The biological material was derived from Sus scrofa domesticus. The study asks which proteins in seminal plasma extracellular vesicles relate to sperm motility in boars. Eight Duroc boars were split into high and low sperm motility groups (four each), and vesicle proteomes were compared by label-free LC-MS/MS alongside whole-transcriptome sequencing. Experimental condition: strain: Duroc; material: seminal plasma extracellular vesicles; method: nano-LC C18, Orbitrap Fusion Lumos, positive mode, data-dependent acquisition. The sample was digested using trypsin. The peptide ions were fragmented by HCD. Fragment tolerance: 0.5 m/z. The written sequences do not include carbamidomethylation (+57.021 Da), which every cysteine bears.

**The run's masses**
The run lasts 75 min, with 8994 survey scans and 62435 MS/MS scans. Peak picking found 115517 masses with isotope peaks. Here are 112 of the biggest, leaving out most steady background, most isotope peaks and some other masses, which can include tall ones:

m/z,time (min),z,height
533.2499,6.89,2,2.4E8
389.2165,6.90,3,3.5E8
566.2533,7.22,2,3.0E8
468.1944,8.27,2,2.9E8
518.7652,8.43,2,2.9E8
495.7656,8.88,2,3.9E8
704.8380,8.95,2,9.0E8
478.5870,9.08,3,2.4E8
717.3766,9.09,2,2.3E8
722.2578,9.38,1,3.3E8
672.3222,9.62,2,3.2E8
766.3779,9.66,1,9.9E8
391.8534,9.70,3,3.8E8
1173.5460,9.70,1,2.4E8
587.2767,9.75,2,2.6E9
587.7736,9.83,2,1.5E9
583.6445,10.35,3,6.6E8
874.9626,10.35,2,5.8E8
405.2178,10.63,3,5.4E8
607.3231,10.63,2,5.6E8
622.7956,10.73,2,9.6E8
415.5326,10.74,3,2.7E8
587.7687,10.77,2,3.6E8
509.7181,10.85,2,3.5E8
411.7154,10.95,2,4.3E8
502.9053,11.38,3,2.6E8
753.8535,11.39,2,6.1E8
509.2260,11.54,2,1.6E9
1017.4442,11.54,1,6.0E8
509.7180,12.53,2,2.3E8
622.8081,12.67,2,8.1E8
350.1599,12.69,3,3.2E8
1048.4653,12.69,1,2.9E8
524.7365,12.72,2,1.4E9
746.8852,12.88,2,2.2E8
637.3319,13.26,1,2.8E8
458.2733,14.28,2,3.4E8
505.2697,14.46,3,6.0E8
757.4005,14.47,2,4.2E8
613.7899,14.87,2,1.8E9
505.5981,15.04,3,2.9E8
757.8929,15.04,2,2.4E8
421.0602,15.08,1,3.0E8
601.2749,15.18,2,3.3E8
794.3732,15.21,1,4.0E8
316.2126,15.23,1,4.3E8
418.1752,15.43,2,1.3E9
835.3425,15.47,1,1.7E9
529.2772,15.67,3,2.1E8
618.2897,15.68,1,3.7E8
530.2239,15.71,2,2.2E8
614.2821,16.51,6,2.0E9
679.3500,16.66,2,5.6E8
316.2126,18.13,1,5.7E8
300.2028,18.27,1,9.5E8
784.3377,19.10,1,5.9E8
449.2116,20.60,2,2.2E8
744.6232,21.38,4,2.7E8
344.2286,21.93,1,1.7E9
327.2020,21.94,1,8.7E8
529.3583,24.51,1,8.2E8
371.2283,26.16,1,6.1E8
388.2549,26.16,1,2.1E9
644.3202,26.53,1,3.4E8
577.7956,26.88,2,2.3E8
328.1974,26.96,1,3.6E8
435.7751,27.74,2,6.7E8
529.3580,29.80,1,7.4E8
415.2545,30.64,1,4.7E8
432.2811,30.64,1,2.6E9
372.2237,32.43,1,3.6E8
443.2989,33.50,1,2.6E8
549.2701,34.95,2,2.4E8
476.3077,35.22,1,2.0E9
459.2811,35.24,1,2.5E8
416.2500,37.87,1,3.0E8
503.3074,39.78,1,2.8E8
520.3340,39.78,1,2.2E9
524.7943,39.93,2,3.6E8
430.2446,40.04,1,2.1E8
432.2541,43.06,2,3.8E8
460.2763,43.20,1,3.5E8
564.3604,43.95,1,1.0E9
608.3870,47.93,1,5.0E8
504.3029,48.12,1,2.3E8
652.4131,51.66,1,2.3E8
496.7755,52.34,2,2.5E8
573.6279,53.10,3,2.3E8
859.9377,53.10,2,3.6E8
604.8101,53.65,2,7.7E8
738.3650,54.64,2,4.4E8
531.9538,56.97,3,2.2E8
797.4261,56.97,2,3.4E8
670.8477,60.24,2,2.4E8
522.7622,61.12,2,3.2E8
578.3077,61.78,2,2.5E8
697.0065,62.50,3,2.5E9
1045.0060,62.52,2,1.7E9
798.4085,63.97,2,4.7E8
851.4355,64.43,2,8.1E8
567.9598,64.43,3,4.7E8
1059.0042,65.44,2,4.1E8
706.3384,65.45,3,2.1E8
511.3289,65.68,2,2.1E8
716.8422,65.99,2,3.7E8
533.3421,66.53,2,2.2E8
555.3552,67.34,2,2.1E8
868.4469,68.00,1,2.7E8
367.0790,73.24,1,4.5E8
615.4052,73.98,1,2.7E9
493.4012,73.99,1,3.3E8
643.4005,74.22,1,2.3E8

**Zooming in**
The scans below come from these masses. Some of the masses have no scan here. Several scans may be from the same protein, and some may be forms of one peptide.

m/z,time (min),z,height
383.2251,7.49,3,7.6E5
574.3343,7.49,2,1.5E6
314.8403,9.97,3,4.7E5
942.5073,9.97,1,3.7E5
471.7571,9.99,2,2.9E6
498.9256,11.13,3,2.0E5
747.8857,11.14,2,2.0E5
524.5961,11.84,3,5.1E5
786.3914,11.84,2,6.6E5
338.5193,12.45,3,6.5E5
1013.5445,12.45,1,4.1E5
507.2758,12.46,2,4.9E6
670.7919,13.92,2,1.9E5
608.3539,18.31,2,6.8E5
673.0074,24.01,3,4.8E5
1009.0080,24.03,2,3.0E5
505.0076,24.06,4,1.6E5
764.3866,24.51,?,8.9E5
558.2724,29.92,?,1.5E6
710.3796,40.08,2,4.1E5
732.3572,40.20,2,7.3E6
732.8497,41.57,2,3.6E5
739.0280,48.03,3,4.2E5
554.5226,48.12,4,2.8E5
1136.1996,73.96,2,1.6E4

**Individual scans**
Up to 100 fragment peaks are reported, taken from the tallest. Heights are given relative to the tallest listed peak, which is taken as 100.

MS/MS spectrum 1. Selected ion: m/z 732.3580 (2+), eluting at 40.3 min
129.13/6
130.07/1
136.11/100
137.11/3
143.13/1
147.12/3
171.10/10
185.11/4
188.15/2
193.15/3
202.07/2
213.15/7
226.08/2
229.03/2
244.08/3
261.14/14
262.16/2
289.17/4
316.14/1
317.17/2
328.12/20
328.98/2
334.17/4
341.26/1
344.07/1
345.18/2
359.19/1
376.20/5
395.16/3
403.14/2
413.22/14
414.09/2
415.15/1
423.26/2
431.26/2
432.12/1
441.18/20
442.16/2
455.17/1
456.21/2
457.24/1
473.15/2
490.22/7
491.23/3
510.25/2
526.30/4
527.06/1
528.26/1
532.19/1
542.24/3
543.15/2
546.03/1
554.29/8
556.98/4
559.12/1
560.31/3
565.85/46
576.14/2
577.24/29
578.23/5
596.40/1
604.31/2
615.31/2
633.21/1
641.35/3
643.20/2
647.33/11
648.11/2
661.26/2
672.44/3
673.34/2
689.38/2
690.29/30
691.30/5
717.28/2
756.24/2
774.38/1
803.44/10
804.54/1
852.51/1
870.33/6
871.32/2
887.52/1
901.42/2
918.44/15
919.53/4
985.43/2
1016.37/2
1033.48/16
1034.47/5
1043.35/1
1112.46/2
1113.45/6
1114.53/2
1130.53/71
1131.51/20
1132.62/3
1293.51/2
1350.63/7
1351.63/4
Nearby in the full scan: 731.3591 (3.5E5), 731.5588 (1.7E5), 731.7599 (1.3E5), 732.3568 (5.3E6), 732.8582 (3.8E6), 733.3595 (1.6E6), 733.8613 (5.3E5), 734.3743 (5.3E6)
Peptide: IGYPDDIISNDNK (near certain)
Source protein: Neprilysin (A0A8D2ADQ3)
Fragment annotation: y1-18 = 129.13, immonium Y = 136.11, y1 = 147.12, b2 = 171.10, y2-17 = 244.08, y2 = 261.14, b3 = 334.17, y3 = 376.20, b4-18 = 413.22, b4-18 13C = 414.09, y4 = 490.22, y4 13C = 491.23, y5-17 = 560.31, y10^2 = 565.85, y5 = 577.24, y5 13C = 578.23, y11^2 = 647.33, b6 = 661.26, y6-18 = 672.44, y6 = 690.29, y6 13C = 691.30, y7 = 803.44, y7 13C = 804.54, y8 = 918.44, y8 13C = 919.53, y9-17 = 1016.37, y9 = 1033.48, y9 13C = 1034.47, y10-18 = 1112.46, y10-17 = 1113.45, y10-17 13C = 1114.53, y10 = 1130.53, y10 13C = 1131.51, y11 = 1293.51, y12 = 1350.63, y12 13C = 1351.63

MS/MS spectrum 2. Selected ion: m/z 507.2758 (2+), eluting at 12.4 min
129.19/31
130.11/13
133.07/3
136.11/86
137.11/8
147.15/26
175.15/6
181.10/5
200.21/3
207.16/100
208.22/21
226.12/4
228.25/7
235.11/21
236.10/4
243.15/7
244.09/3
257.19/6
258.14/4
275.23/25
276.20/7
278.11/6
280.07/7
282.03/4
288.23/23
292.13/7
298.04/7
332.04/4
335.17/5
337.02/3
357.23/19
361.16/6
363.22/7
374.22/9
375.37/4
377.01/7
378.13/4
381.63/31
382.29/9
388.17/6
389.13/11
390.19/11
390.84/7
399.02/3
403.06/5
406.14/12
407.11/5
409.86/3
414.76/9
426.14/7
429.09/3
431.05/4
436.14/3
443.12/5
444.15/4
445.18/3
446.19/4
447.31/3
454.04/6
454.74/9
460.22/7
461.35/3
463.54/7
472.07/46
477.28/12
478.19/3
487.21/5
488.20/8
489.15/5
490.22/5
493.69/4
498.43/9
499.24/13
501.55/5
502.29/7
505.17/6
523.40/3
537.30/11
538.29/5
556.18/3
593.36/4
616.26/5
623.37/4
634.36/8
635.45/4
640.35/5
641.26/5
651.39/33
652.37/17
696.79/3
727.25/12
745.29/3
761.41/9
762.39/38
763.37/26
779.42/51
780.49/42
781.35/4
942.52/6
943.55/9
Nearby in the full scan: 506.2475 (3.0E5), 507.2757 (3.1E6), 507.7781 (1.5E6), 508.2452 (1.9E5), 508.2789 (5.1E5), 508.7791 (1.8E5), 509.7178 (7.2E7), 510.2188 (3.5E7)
Peptide: AYQNYVKK (near certain)
Source protein: Neprilysin (A0A8D2ADQ3)
Fragment annotation: y1-18 = 129.19, immonium Y = 136.11, y1 = 147.15, a2 = 207.16, b2 = 235.11, y2-18 = 257.19, y2 = 275.23, a3 = 335.17, y3-17 = 357.23, b3 = 363.22, y3 = 374.22, b4-17 = 460.22, y7^2 = 472.07, b4 = 477.28, b4 13C = 478.19, parent-18^2 = 498.43, parent-17^2 = 499.24, y4 = 537.30, y4 13C = 538.29, y5-17 = 634.36, y5-17 13C = 635.45, b5 = 640.35, y5 = 651.39, y5 13C = 652.37, y6-18 = 761.41, y6-17 = 762.39, y6 = 779.42, y7 = 942.52

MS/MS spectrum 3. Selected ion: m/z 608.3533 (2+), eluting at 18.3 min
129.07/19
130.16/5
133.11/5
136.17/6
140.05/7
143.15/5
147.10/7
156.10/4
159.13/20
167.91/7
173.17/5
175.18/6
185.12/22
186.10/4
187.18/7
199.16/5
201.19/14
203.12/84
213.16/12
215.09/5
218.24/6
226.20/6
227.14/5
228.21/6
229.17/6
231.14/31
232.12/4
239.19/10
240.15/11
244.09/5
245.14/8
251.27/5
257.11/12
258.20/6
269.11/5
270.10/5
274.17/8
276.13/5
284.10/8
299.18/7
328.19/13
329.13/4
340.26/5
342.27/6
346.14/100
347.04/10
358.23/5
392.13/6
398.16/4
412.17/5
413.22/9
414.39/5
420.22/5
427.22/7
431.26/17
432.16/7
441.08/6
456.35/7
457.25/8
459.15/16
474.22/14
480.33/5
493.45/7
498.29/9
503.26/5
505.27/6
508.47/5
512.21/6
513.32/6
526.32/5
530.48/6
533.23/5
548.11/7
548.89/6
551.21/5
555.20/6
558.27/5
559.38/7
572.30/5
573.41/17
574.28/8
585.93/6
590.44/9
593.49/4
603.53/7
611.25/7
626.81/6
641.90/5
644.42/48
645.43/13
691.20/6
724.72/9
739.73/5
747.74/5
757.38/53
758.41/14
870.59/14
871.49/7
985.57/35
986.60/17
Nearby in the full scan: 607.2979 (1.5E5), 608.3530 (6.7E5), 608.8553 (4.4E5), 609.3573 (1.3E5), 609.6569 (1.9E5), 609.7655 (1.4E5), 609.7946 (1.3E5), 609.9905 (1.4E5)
Peptide: TEDIIAVQKAK (near certain)
Source protein: Neprilysin (A0A8D2ADQ3)
Fragment annotation: y1-18 = 129.07, y1 = 147.10, y2-17 = 201.19, a2 = 203.12, b2-18 = 213.16, y2 = 218.24, b2 = 231.14, b3-18 or y3-18 = 328.19, b3 = 346.14, a4 = 431.26, y4-18 = 456.35, y4-17 = 457.25, b4 = 459.15, y4 = 474.22, b5 = 572.30, y5 = 573.41, y5 13C = 574.28, y6 = 644.42, y6 13C = 645.43, y7 = 757.38, y7 13C = 758.41, y8 = 870.59, y8 13C = 871.49, y9 = 985.57, y9 13C = 986.60

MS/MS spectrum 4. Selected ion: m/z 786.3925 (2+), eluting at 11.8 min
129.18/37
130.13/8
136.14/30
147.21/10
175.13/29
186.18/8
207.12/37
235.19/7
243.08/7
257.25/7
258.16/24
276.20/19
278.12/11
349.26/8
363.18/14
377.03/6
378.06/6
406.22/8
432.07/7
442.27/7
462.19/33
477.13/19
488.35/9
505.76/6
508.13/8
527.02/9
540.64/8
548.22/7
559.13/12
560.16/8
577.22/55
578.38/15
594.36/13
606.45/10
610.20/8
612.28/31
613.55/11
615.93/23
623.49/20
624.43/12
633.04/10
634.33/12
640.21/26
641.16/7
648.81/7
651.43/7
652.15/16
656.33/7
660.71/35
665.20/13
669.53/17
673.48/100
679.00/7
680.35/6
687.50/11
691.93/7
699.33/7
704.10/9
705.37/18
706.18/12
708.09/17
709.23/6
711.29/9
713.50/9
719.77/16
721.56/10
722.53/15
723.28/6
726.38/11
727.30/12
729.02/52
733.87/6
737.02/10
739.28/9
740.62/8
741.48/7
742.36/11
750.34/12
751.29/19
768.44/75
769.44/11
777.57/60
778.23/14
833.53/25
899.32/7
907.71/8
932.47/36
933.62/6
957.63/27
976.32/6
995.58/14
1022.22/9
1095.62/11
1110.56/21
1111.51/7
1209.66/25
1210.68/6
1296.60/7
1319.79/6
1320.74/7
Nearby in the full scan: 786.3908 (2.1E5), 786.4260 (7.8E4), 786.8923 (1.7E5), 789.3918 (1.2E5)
Against scan 2, the neutral mass is about 558.23 Da heavier. Shared peaks include scan 2's b2, b3, b4, b5 and y1. Shifted by that mass: that scan's y2 to 833.53 (y7 here), y3 to 932.47 (y8 here), y4 to 1095.62 (y9 here), y5 to 1209.66 (y10 here).
Peptide: AYQNYVKKN(+0.98)GEEK (near certain)
Source protein: Neprilysin (A0A8D2ADQ3)
Fragment annotation: y1-18 = 129.18, immonium Y = 136.14, y1 = 147.21, a2 = 207.12, b2 = 235.19, y2-18 = 258.16, y2 = 276.20, b3 = 363.18, y4 = 462.19, b4 = 477.13, y9^2 = 548.22, y5 = 577.22, y5 13C = 578.38, a5 = 612.28, b5 = 640.21, b5 13C = 641.16, b11^2 = 648.81, y11^2 = 669.53, y6 = 705.37, a6 = 711.29, b12^2 = 713.50, b6 = 739.28, parent-18^2 = 777.57, y7 = 833.53, y8 = 932.47, y8 13C = 933.62, b8 = 995.58, y9 = 1095.62, b9 = 1110.56, b9 13C = 1111.51, y10 = 1209.66, y10 13C = 1210.68, b11 = 1296.60, y11-18 = 1319.79, y11-17 = 1320.74

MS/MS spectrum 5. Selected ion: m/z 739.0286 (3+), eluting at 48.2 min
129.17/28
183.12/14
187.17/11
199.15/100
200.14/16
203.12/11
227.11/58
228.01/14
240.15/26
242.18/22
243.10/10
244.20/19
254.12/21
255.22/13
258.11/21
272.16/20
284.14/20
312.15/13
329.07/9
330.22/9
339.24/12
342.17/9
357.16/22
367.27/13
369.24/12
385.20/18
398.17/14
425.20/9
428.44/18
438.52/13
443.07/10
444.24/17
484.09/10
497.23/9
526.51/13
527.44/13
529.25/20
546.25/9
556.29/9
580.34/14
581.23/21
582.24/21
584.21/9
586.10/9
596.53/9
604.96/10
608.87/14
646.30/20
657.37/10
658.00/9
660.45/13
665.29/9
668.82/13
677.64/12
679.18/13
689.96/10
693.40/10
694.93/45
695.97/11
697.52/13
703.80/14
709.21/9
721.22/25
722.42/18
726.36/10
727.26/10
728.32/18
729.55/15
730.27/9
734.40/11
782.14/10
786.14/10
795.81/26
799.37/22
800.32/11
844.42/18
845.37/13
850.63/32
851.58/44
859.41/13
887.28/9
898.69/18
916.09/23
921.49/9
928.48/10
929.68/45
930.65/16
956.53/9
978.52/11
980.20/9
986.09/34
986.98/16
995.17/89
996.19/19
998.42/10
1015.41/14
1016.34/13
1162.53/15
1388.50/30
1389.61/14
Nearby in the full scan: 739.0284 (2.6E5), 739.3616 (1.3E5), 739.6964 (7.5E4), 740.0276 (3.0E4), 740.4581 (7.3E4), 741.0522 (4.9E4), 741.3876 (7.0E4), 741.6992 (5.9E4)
Peptide: IIGTLQNSPEFSEAFHCHK (near certain)
Source protein: Neprilysin (A0A8D2ADQ3)
Fragment annotation: a2 = 199.15, b2 = 227.11, y2 or b3 = 284.14, b4 = 385.20, y3 = 444.24, y4 = 581.23, y10^2 = 646.30, y11^2 = 694.93, y5 = 728.32, y13^2 = 795.81, y6 = 799.37, y6 13C = 800.32, y14^2 = 859.41, y15^2 = 916.09, y7 = 928.48, y17-18^2 = 986.09, y17^2 = 995.17, y8-17 = 998.42, y8 = 1015.41, y9 = 1162.53, y11 = 1388.50, y11 13C = 1389.61

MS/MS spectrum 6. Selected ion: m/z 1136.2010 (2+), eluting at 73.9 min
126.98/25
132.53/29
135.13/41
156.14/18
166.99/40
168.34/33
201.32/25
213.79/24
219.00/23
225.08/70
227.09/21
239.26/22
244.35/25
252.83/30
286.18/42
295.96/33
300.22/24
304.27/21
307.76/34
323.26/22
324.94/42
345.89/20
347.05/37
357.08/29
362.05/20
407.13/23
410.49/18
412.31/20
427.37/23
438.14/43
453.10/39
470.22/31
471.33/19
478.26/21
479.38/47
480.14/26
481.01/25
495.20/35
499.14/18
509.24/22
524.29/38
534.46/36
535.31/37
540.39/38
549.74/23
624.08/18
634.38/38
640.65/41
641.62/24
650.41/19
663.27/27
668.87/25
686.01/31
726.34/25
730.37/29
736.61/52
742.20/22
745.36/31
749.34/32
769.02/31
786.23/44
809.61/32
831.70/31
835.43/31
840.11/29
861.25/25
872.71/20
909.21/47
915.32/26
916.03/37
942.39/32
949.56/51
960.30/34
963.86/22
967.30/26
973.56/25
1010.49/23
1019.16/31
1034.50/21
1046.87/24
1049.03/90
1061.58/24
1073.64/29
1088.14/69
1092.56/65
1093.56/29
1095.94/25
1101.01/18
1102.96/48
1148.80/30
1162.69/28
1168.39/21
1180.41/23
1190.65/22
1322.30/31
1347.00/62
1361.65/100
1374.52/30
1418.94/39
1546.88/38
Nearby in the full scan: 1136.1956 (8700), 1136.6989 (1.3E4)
Peptide: LLGGVTIAQGGVLPNIQAVLLPK (likely)
Source protein: Histone H2A (A0A8D0Z2X7), if the peptide is right
Fragment annotation: b2 = 227.09, y2 = 244.35, b4-18 = 323.26, y3 = 357.08, a5 = 412.31, y4 = 470.22, y16^2 = 809.61, b9-18 = 835.43, y10 = 1092.56, y10 13C = 1093.56, b13-17 = 1162.69, y13 = 1361.65, y14 = 1418.94, y15 = 1546.88

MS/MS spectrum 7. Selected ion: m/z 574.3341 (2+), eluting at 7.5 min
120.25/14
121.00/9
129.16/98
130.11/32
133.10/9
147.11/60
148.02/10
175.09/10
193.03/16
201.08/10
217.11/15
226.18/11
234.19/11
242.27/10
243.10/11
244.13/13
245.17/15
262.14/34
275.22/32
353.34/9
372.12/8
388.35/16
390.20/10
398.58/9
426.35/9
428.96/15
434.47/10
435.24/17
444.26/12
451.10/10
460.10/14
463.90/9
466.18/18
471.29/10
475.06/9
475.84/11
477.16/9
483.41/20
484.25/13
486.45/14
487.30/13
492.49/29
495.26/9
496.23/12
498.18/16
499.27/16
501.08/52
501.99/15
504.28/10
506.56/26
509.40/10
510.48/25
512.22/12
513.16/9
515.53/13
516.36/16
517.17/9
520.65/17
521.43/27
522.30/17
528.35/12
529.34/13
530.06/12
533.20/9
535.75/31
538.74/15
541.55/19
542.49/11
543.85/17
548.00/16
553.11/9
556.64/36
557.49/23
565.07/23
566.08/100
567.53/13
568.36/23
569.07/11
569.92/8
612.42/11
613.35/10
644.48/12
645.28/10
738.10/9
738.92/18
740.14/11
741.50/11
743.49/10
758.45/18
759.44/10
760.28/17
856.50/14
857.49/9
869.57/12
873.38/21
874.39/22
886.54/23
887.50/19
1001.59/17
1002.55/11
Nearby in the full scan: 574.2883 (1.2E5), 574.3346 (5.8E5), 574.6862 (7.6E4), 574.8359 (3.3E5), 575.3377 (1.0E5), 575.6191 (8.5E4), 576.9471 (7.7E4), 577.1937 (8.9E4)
Peptide: FNQNKQLKK (near certain)
Source protein: Neprilysin (A0A8D2ADQ3)
Fragment annotation: y1-18 = 129.16, y1 = 147.11, a2 = 234.19, b2-18 = 244.13, b2-17 = 245.17, b2 = 262.14, y2 = 275.22, b3-18 = 372.12, y3 = 388.35, b3 = 390.20, y8^2 = 501.08, b4 = 504.28, y4 = 516.36, y5 = 644.48, y6-17 = 741.50, y6 = 758.45, y6 13C = 759.44, b6 = 760.28, b7 = 873.38, y7 = 886.54, b8 = 1001.59, b8 13C = 1002.55

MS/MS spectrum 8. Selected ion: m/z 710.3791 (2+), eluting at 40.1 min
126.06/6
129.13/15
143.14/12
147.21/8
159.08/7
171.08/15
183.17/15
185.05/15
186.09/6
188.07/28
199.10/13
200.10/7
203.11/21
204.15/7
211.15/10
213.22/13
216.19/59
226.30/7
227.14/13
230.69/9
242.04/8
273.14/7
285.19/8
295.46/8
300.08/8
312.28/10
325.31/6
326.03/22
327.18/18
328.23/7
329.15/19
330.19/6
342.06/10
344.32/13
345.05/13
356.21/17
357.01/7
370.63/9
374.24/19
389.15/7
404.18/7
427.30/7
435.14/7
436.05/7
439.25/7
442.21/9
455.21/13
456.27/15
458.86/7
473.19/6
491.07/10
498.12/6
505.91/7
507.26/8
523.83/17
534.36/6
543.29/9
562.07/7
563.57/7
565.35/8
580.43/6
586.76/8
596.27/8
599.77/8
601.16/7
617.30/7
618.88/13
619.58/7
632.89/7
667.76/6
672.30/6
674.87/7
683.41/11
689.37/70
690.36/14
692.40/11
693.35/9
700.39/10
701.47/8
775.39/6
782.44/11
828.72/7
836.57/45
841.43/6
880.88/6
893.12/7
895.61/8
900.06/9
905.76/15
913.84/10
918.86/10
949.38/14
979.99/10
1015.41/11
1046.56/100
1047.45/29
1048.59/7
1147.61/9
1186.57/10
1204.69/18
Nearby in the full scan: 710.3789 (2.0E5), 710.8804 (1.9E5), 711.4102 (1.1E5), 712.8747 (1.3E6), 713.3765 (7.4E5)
Peptide: NTGTPLFPTSGVTK (near certain)
Source protein: Uncharacterized protein (A0A8D0ZJ17)
Fragment annotation: y1-18 = 129.13, y1 = 147.21, a2 = 188.07, b2-17 = 199.10, b2 = 216.19, b3 = 273.14, y3-18 = 329.15, b4-18 = 356.21, b4 = 374.24, y4 = 404.18, y5 = 491.07, y10^2 = 523.83, y7-17 = 672.30, y7 = 689.37, y7 13C = 690.36, y8 = 836.57, y9 = 949.38, y10 = 1046.56, y10 13C = 1047.45, y11 = 1147.61, y12 = 1204.69

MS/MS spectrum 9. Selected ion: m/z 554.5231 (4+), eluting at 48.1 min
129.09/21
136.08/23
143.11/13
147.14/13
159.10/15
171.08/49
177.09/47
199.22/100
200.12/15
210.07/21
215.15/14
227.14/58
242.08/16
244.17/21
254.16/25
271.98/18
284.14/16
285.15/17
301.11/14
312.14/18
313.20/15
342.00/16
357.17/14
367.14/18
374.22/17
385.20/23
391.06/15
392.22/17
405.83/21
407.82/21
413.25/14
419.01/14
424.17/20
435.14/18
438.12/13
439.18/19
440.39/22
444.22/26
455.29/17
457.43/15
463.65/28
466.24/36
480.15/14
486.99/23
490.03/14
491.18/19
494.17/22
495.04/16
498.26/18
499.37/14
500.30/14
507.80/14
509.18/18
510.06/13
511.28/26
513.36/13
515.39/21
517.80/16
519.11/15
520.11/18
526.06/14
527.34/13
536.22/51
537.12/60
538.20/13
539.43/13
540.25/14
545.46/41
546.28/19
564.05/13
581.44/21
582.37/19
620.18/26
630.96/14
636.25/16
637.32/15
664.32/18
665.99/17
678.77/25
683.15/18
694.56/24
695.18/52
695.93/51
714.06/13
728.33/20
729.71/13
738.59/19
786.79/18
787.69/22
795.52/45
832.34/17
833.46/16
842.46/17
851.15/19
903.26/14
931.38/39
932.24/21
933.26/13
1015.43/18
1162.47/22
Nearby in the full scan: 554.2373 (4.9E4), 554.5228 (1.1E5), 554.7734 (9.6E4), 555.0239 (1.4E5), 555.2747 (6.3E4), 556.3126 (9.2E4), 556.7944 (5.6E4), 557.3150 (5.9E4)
The same neutral mass as scan 5, in a different charge state and at about the same time. Shared peaks include scan 5's b2, b4, y3, y5, y8, y9, y11^2 and y13^2.
Peptide: IIGTLQNSPEFSEAFHCHK (near certain)
Source protein: Neprilysin (A0A8D2ADQ3)
Fragment annotation: y1-18 = 129.09, y1 = 147.14, a2 = 199.22, b2 = 227.14, y2 or b3 = 284.14, b4 = 385.20, y3 = 444.22, b5 = 498.26, b10^2 = 527.34, y11^2 = 695.18, y5 = 728.33, y12^2 = 738.59, y13^2 = 795.52, y8 = 1015.43, y9 = 1162.47

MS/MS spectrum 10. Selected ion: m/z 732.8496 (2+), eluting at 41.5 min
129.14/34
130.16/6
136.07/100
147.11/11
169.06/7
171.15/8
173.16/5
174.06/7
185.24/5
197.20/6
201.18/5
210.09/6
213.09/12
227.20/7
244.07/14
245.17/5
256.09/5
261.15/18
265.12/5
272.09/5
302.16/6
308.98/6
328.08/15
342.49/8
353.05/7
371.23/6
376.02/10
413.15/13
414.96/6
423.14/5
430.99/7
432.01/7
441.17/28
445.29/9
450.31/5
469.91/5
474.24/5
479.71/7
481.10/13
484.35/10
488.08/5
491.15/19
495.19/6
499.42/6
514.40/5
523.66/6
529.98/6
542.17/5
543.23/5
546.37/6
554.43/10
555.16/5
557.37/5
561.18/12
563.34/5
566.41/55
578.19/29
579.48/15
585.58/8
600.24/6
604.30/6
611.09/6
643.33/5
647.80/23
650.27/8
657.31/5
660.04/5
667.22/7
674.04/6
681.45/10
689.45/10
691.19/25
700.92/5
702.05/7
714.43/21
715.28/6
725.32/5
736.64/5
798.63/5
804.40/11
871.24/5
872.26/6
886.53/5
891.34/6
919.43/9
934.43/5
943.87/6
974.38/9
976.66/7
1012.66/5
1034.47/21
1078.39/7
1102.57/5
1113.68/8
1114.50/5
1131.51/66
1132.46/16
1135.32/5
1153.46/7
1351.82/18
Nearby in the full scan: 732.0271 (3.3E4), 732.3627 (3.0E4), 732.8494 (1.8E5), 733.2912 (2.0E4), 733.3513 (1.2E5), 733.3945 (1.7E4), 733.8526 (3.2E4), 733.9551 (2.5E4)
Relative to scan 1, this peptide measures about 0.98 Da heavier. The peaks in common include scan 1's b2, y1, y2 and y11^2.
Peptide: IGYPDDIISN(+0.98)DNK (very likely); else IGYPDDIISNDN(+0.98)K (long shot)
Localization is not certain.
Source protein: Neprilysin (A0A8D2ADQ3)
Fragment annotation, taking the likeliest candidate: y1-18 = 129.14, immonium Y = 136.07, y1 = 147.11, b2 = 171.15, y2-17 = 244.07, y2 = 261.15, b4-18 = 413.15, y4-17 = 474.24, y4 = 491.15, b5 = 546.37, y5-17 = 561.18, y10^2 = 566.41, y5 = 578.19, b6-18 = 643.33, y11^2 = 647.80, y6 = 691.19, y7 = 804.40, y8 = 919.43, b9 = 974.38, y9 = 1034.47, y10 = 1131.51, y10 13C = 1132.46

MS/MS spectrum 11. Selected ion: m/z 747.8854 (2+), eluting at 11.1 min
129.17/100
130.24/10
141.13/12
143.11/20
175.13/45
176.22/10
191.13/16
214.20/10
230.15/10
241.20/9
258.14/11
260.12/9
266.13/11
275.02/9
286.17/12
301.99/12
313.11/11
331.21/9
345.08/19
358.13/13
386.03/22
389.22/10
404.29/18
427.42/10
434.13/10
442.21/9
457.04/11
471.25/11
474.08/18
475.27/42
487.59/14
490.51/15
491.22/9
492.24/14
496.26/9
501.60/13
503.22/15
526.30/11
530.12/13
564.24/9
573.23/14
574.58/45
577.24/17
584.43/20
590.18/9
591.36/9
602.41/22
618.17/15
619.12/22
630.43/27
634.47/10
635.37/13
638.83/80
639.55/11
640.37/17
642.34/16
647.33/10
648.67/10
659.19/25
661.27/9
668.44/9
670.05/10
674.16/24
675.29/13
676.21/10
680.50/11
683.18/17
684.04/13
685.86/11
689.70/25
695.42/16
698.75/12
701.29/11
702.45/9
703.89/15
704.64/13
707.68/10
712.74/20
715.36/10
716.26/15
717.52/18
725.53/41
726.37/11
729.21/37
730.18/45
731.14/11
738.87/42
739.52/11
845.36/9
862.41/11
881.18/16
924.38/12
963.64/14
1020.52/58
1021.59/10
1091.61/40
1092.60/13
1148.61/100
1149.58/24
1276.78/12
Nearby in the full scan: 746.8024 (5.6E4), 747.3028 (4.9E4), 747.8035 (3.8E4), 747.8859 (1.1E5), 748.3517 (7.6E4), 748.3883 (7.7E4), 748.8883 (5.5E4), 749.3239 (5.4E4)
Peptide: SMKGAGTDEKTLTR (near certain)
Source protein: Annexin (A0A8D1TFV6)
Fragment annotation: y1 = 175.13, a2 = 191.13, y2-18 = 258.14, y3 = 389.22, b4 = 404.29, b5 = 475.27, y11^2 = 574.58, y12^2 = 638.83, parent-18^2 = 738.87, y7 = 862.41, y8 = 963.64, y9 = 1020.52, y9 13C = 1021.59, y10 = 1091.61, y10 13C = 1092.60, y11 = 1148.61, y11 13C = 1149.58, y12 = 1276.78

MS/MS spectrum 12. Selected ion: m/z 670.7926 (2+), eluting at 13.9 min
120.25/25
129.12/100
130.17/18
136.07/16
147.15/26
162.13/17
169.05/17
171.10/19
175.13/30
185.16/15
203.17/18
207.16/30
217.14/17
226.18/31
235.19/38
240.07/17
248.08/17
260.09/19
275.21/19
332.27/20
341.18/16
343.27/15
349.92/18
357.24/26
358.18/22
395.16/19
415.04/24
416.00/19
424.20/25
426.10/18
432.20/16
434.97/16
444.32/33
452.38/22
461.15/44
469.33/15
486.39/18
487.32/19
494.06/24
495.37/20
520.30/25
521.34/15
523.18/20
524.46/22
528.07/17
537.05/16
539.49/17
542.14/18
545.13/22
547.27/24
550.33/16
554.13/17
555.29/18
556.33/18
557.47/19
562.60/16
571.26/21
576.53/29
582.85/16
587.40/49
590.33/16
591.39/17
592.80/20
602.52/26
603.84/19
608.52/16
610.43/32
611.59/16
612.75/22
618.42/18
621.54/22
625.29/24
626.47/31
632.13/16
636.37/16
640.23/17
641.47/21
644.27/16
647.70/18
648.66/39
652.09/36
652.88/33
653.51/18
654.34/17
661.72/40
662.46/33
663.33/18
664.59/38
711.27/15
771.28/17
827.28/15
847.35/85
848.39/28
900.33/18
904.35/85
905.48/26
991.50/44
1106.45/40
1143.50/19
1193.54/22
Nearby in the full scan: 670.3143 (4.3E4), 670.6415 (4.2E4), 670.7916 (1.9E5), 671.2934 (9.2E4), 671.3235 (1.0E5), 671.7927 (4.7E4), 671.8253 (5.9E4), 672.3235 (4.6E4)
Peptide: FSDSGPSSDAGSAR (near certain)
Source protein: Uncharacterized protein (A0A8D0ZJ17)
Fragment annotation: y1 = 175.13, a2 = 207.16, b2-18 = 217.14, b2 = 235.19, b3-18 or y7^2 = 332.27, y9^2 = 424.20, y5 = 461.15, b5 = 494.06, b6 = 591.39, parent-18^2 = 661.72, y9 = 847.35, y9 13C = 848.39, y10 = 904.35, y10 13C = 905.48, y11 = 991.50, y12 = 1106.45, y13 = 1193.54

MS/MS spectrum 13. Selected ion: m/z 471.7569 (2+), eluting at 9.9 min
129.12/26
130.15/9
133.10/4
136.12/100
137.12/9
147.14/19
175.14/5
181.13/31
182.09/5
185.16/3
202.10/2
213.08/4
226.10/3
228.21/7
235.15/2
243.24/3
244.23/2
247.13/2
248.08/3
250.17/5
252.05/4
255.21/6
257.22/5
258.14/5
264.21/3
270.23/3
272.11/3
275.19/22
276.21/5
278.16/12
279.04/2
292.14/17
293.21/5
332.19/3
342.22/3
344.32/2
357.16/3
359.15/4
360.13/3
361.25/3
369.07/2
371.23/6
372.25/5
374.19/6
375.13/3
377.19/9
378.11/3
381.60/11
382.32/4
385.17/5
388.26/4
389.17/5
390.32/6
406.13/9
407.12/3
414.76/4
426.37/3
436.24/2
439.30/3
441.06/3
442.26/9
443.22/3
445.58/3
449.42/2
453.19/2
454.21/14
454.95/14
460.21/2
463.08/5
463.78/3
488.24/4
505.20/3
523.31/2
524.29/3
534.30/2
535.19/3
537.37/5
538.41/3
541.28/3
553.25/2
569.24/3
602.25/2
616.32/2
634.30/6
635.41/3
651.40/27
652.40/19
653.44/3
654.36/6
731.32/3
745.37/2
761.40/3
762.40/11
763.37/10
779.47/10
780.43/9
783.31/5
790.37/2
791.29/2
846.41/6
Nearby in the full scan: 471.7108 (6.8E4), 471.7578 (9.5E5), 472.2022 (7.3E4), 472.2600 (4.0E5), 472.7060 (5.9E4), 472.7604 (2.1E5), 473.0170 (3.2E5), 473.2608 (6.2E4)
Against scan 2, this peptide measures about 71.04 Da lighter. The peaks in common include that scan's y1, y2, y3, y4, y5 and y6. Moved by the same mass: that scan's b3 to 292.14 (b2 here), b4 to 406.13 (b3 here), b5 to 569.24 (b4 here).
Peptide: YQNYVKK (near certain)
Source protein: Neprilysin (A0A8D2ADQ3)
Fragment annotation: y1-18 = 129.12, y1 = 147.14, y2-18 = 257.22, a2 = 264.21, y2 = 275.19, b2 = 292.14, y3 = 374.19, b3-18 = 388.26, b3-17 = 389.17, b3 = 406.13, b3 13C = 407.12, y4 = 537.37, b4 = 569.24, y5 = 651.40, y6-17 = 762.40, y6 = 779.47

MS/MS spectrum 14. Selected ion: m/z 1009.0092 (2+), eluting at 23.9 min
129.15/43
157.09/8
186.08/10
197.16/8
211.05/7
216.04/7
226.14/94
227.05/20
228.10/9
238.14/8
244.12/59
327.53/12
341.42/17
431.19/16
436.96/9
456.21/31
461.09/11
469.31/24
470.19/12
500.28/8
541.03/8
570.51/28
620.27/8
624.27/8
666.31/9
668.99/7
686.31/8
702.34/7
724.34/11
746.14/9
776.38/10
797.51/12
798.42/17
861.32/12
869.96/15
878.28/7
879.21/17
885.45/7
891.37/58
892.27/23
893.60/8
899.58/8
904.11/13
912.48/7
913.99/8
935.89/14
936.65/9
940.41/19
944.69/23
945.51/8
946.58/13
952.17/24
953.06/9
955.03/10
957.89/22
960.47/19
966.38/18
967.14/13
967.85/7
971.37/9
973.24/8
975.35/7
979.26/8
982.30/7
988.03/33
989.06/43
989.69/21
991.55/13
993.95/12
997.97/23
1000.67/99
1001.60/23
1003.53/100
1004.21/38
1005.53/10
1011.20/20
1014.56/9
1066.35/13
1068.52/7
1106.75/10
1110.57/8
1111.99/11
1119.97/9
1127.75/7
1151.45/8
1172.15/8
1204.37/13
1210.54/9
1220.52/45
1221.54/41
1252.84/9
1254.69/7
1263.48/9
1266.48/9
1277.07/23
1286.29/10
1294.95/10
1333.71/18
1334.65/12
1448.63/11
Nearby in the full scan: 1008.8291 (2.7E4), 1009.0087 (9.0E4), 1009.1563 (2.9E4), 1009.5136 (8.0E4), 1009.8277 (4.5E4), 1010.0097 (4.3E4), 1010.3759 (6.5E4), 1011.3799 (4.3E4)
Peptide: GRSESQMDITDINTPKPK (near certain)
Source protein: Neprilysin (A0A8D2ADQ3)
Fragment annotation: y1-18 = 129.15, a2 = 186.08, b2-17 = 197.16, y2-18 = 226.14, y2 = 244.12, y4 = 469.31, b5-17 = 500.28, b7 = 776.38, y7 = 797.51, b8 = 891.37, b8 13C = 892.27, y16-18^2 = 893.60, y8 = 912.48, b11 = 1220.52, b11 13C = 1221.54, b12 = 1333.71, b12 13C = 1334.65

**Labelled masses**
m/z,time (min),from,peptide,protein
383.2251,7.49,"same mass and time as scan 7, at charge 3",FNQNKQLKK,Neprilysin (A0A8D2ADQ3)
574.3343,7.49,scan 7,FNQNKQLKK,Neprilysin (A0A8D2ADQ3)
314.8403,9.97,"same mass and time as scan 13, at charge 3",YQNYVKK,Neprilysin (A0A8D2ADQ3)
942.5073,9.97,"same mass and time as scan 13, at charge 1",YQNYVKK,Neprilysin (A0A8D2ADQ3)
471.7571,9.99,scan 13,YQNYVKK,Neprilysin (A0A8D2ADQ3)
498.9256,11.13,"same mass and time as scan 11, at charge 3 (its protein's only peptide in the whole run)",SMKGAGTDEKTLTR,Annexin (A0A8D1TFV6) (rests on one peptide)
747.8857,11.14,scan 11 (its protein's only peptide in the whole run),SMKGAGTDEKTLTR,Annexin (A0A8D1TFV6) (rests on one peptide)
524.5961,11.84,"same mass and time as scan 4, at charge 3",AYQNYVKKN(+0.98)GEEK,Neprilysin (A0A8D2ADQ3)
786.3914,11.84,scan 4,AYQNYVKKN(+0.98)GEEK,Neprilysin (A0A8D2ADQ3)
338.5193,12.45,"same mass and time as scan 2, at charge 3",AYQNYVKK,Neprilysin (A0A8D2ADQ3)
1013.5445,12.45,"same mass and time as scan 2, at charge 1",AYQNYVKK,Neprilysin (A0A8D2ADQ3)
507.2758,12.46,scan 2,AYQNYVKK,Neprilysin (A0A8D2ADQ3)
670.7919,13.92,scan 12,FSDSGPSSDAGSAR,Uncharacterized protein (A0A8D0ZJ17)
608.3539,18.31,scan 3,TEDIIAVQKAK,Neprilysin (A0A8D2ADQ3)
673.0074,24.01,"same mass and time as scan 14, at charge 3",GRSESQMDITDINTPKPK,Neprilysin (A0A8D2ADQ3)
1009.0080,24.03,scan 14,GRSESQMDITDINTPKPK,Neprilysin (A0A8D2ADQ3)
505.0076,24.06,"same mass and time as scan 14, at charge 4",GRSESQMDITDINTPKPK,Neprilysin (A0A8D2ADQ3)
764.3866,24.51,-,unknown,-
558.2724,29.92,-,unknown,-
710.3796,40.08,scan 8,NTGTPLFPTSGVTK,Uncharacterized protein (A0A8D0ZJ17)
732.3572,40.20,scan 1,IGYPDDIISNDNK,Neprilysin (A0A8D2ADQ3)
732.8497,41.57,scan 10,IGYPDDIISN(+0.98)DNK (site uncertain),Neprilysin (A0A8D2ADQ3)
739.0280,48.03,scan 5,IIGTLQNSPEFSEAFHCHK,Neprilysin (A0A8D2ADQ3)
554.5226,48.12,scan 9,IIGTLQNSPEFSEAFHCHK,Neprilysin (A0A8D2ADQ3)
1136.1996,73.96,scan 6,LLGGVTIAQGGVLPNIQAVLLPK (uncertain),"Histone H2A (A0A8D0Z2X7), if the peptide is right"

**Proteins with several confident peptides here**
- Scans 1, 2, 3, 4, 5, 7, 9, 10, 13 and 14: 8 peptides of Neprilysin (A0A8D2ADQ3). These scans cover residues 2-19, 127-137, 480-492, 517-525, 661-673 and 719-737 of its 750 residues.
- Scans 8 and 12: 2 peptides of Uncharacterized protein (A0A8D0ZJ17). These scans cover residues 237-250 and 1133-1146 of its 1306 residues.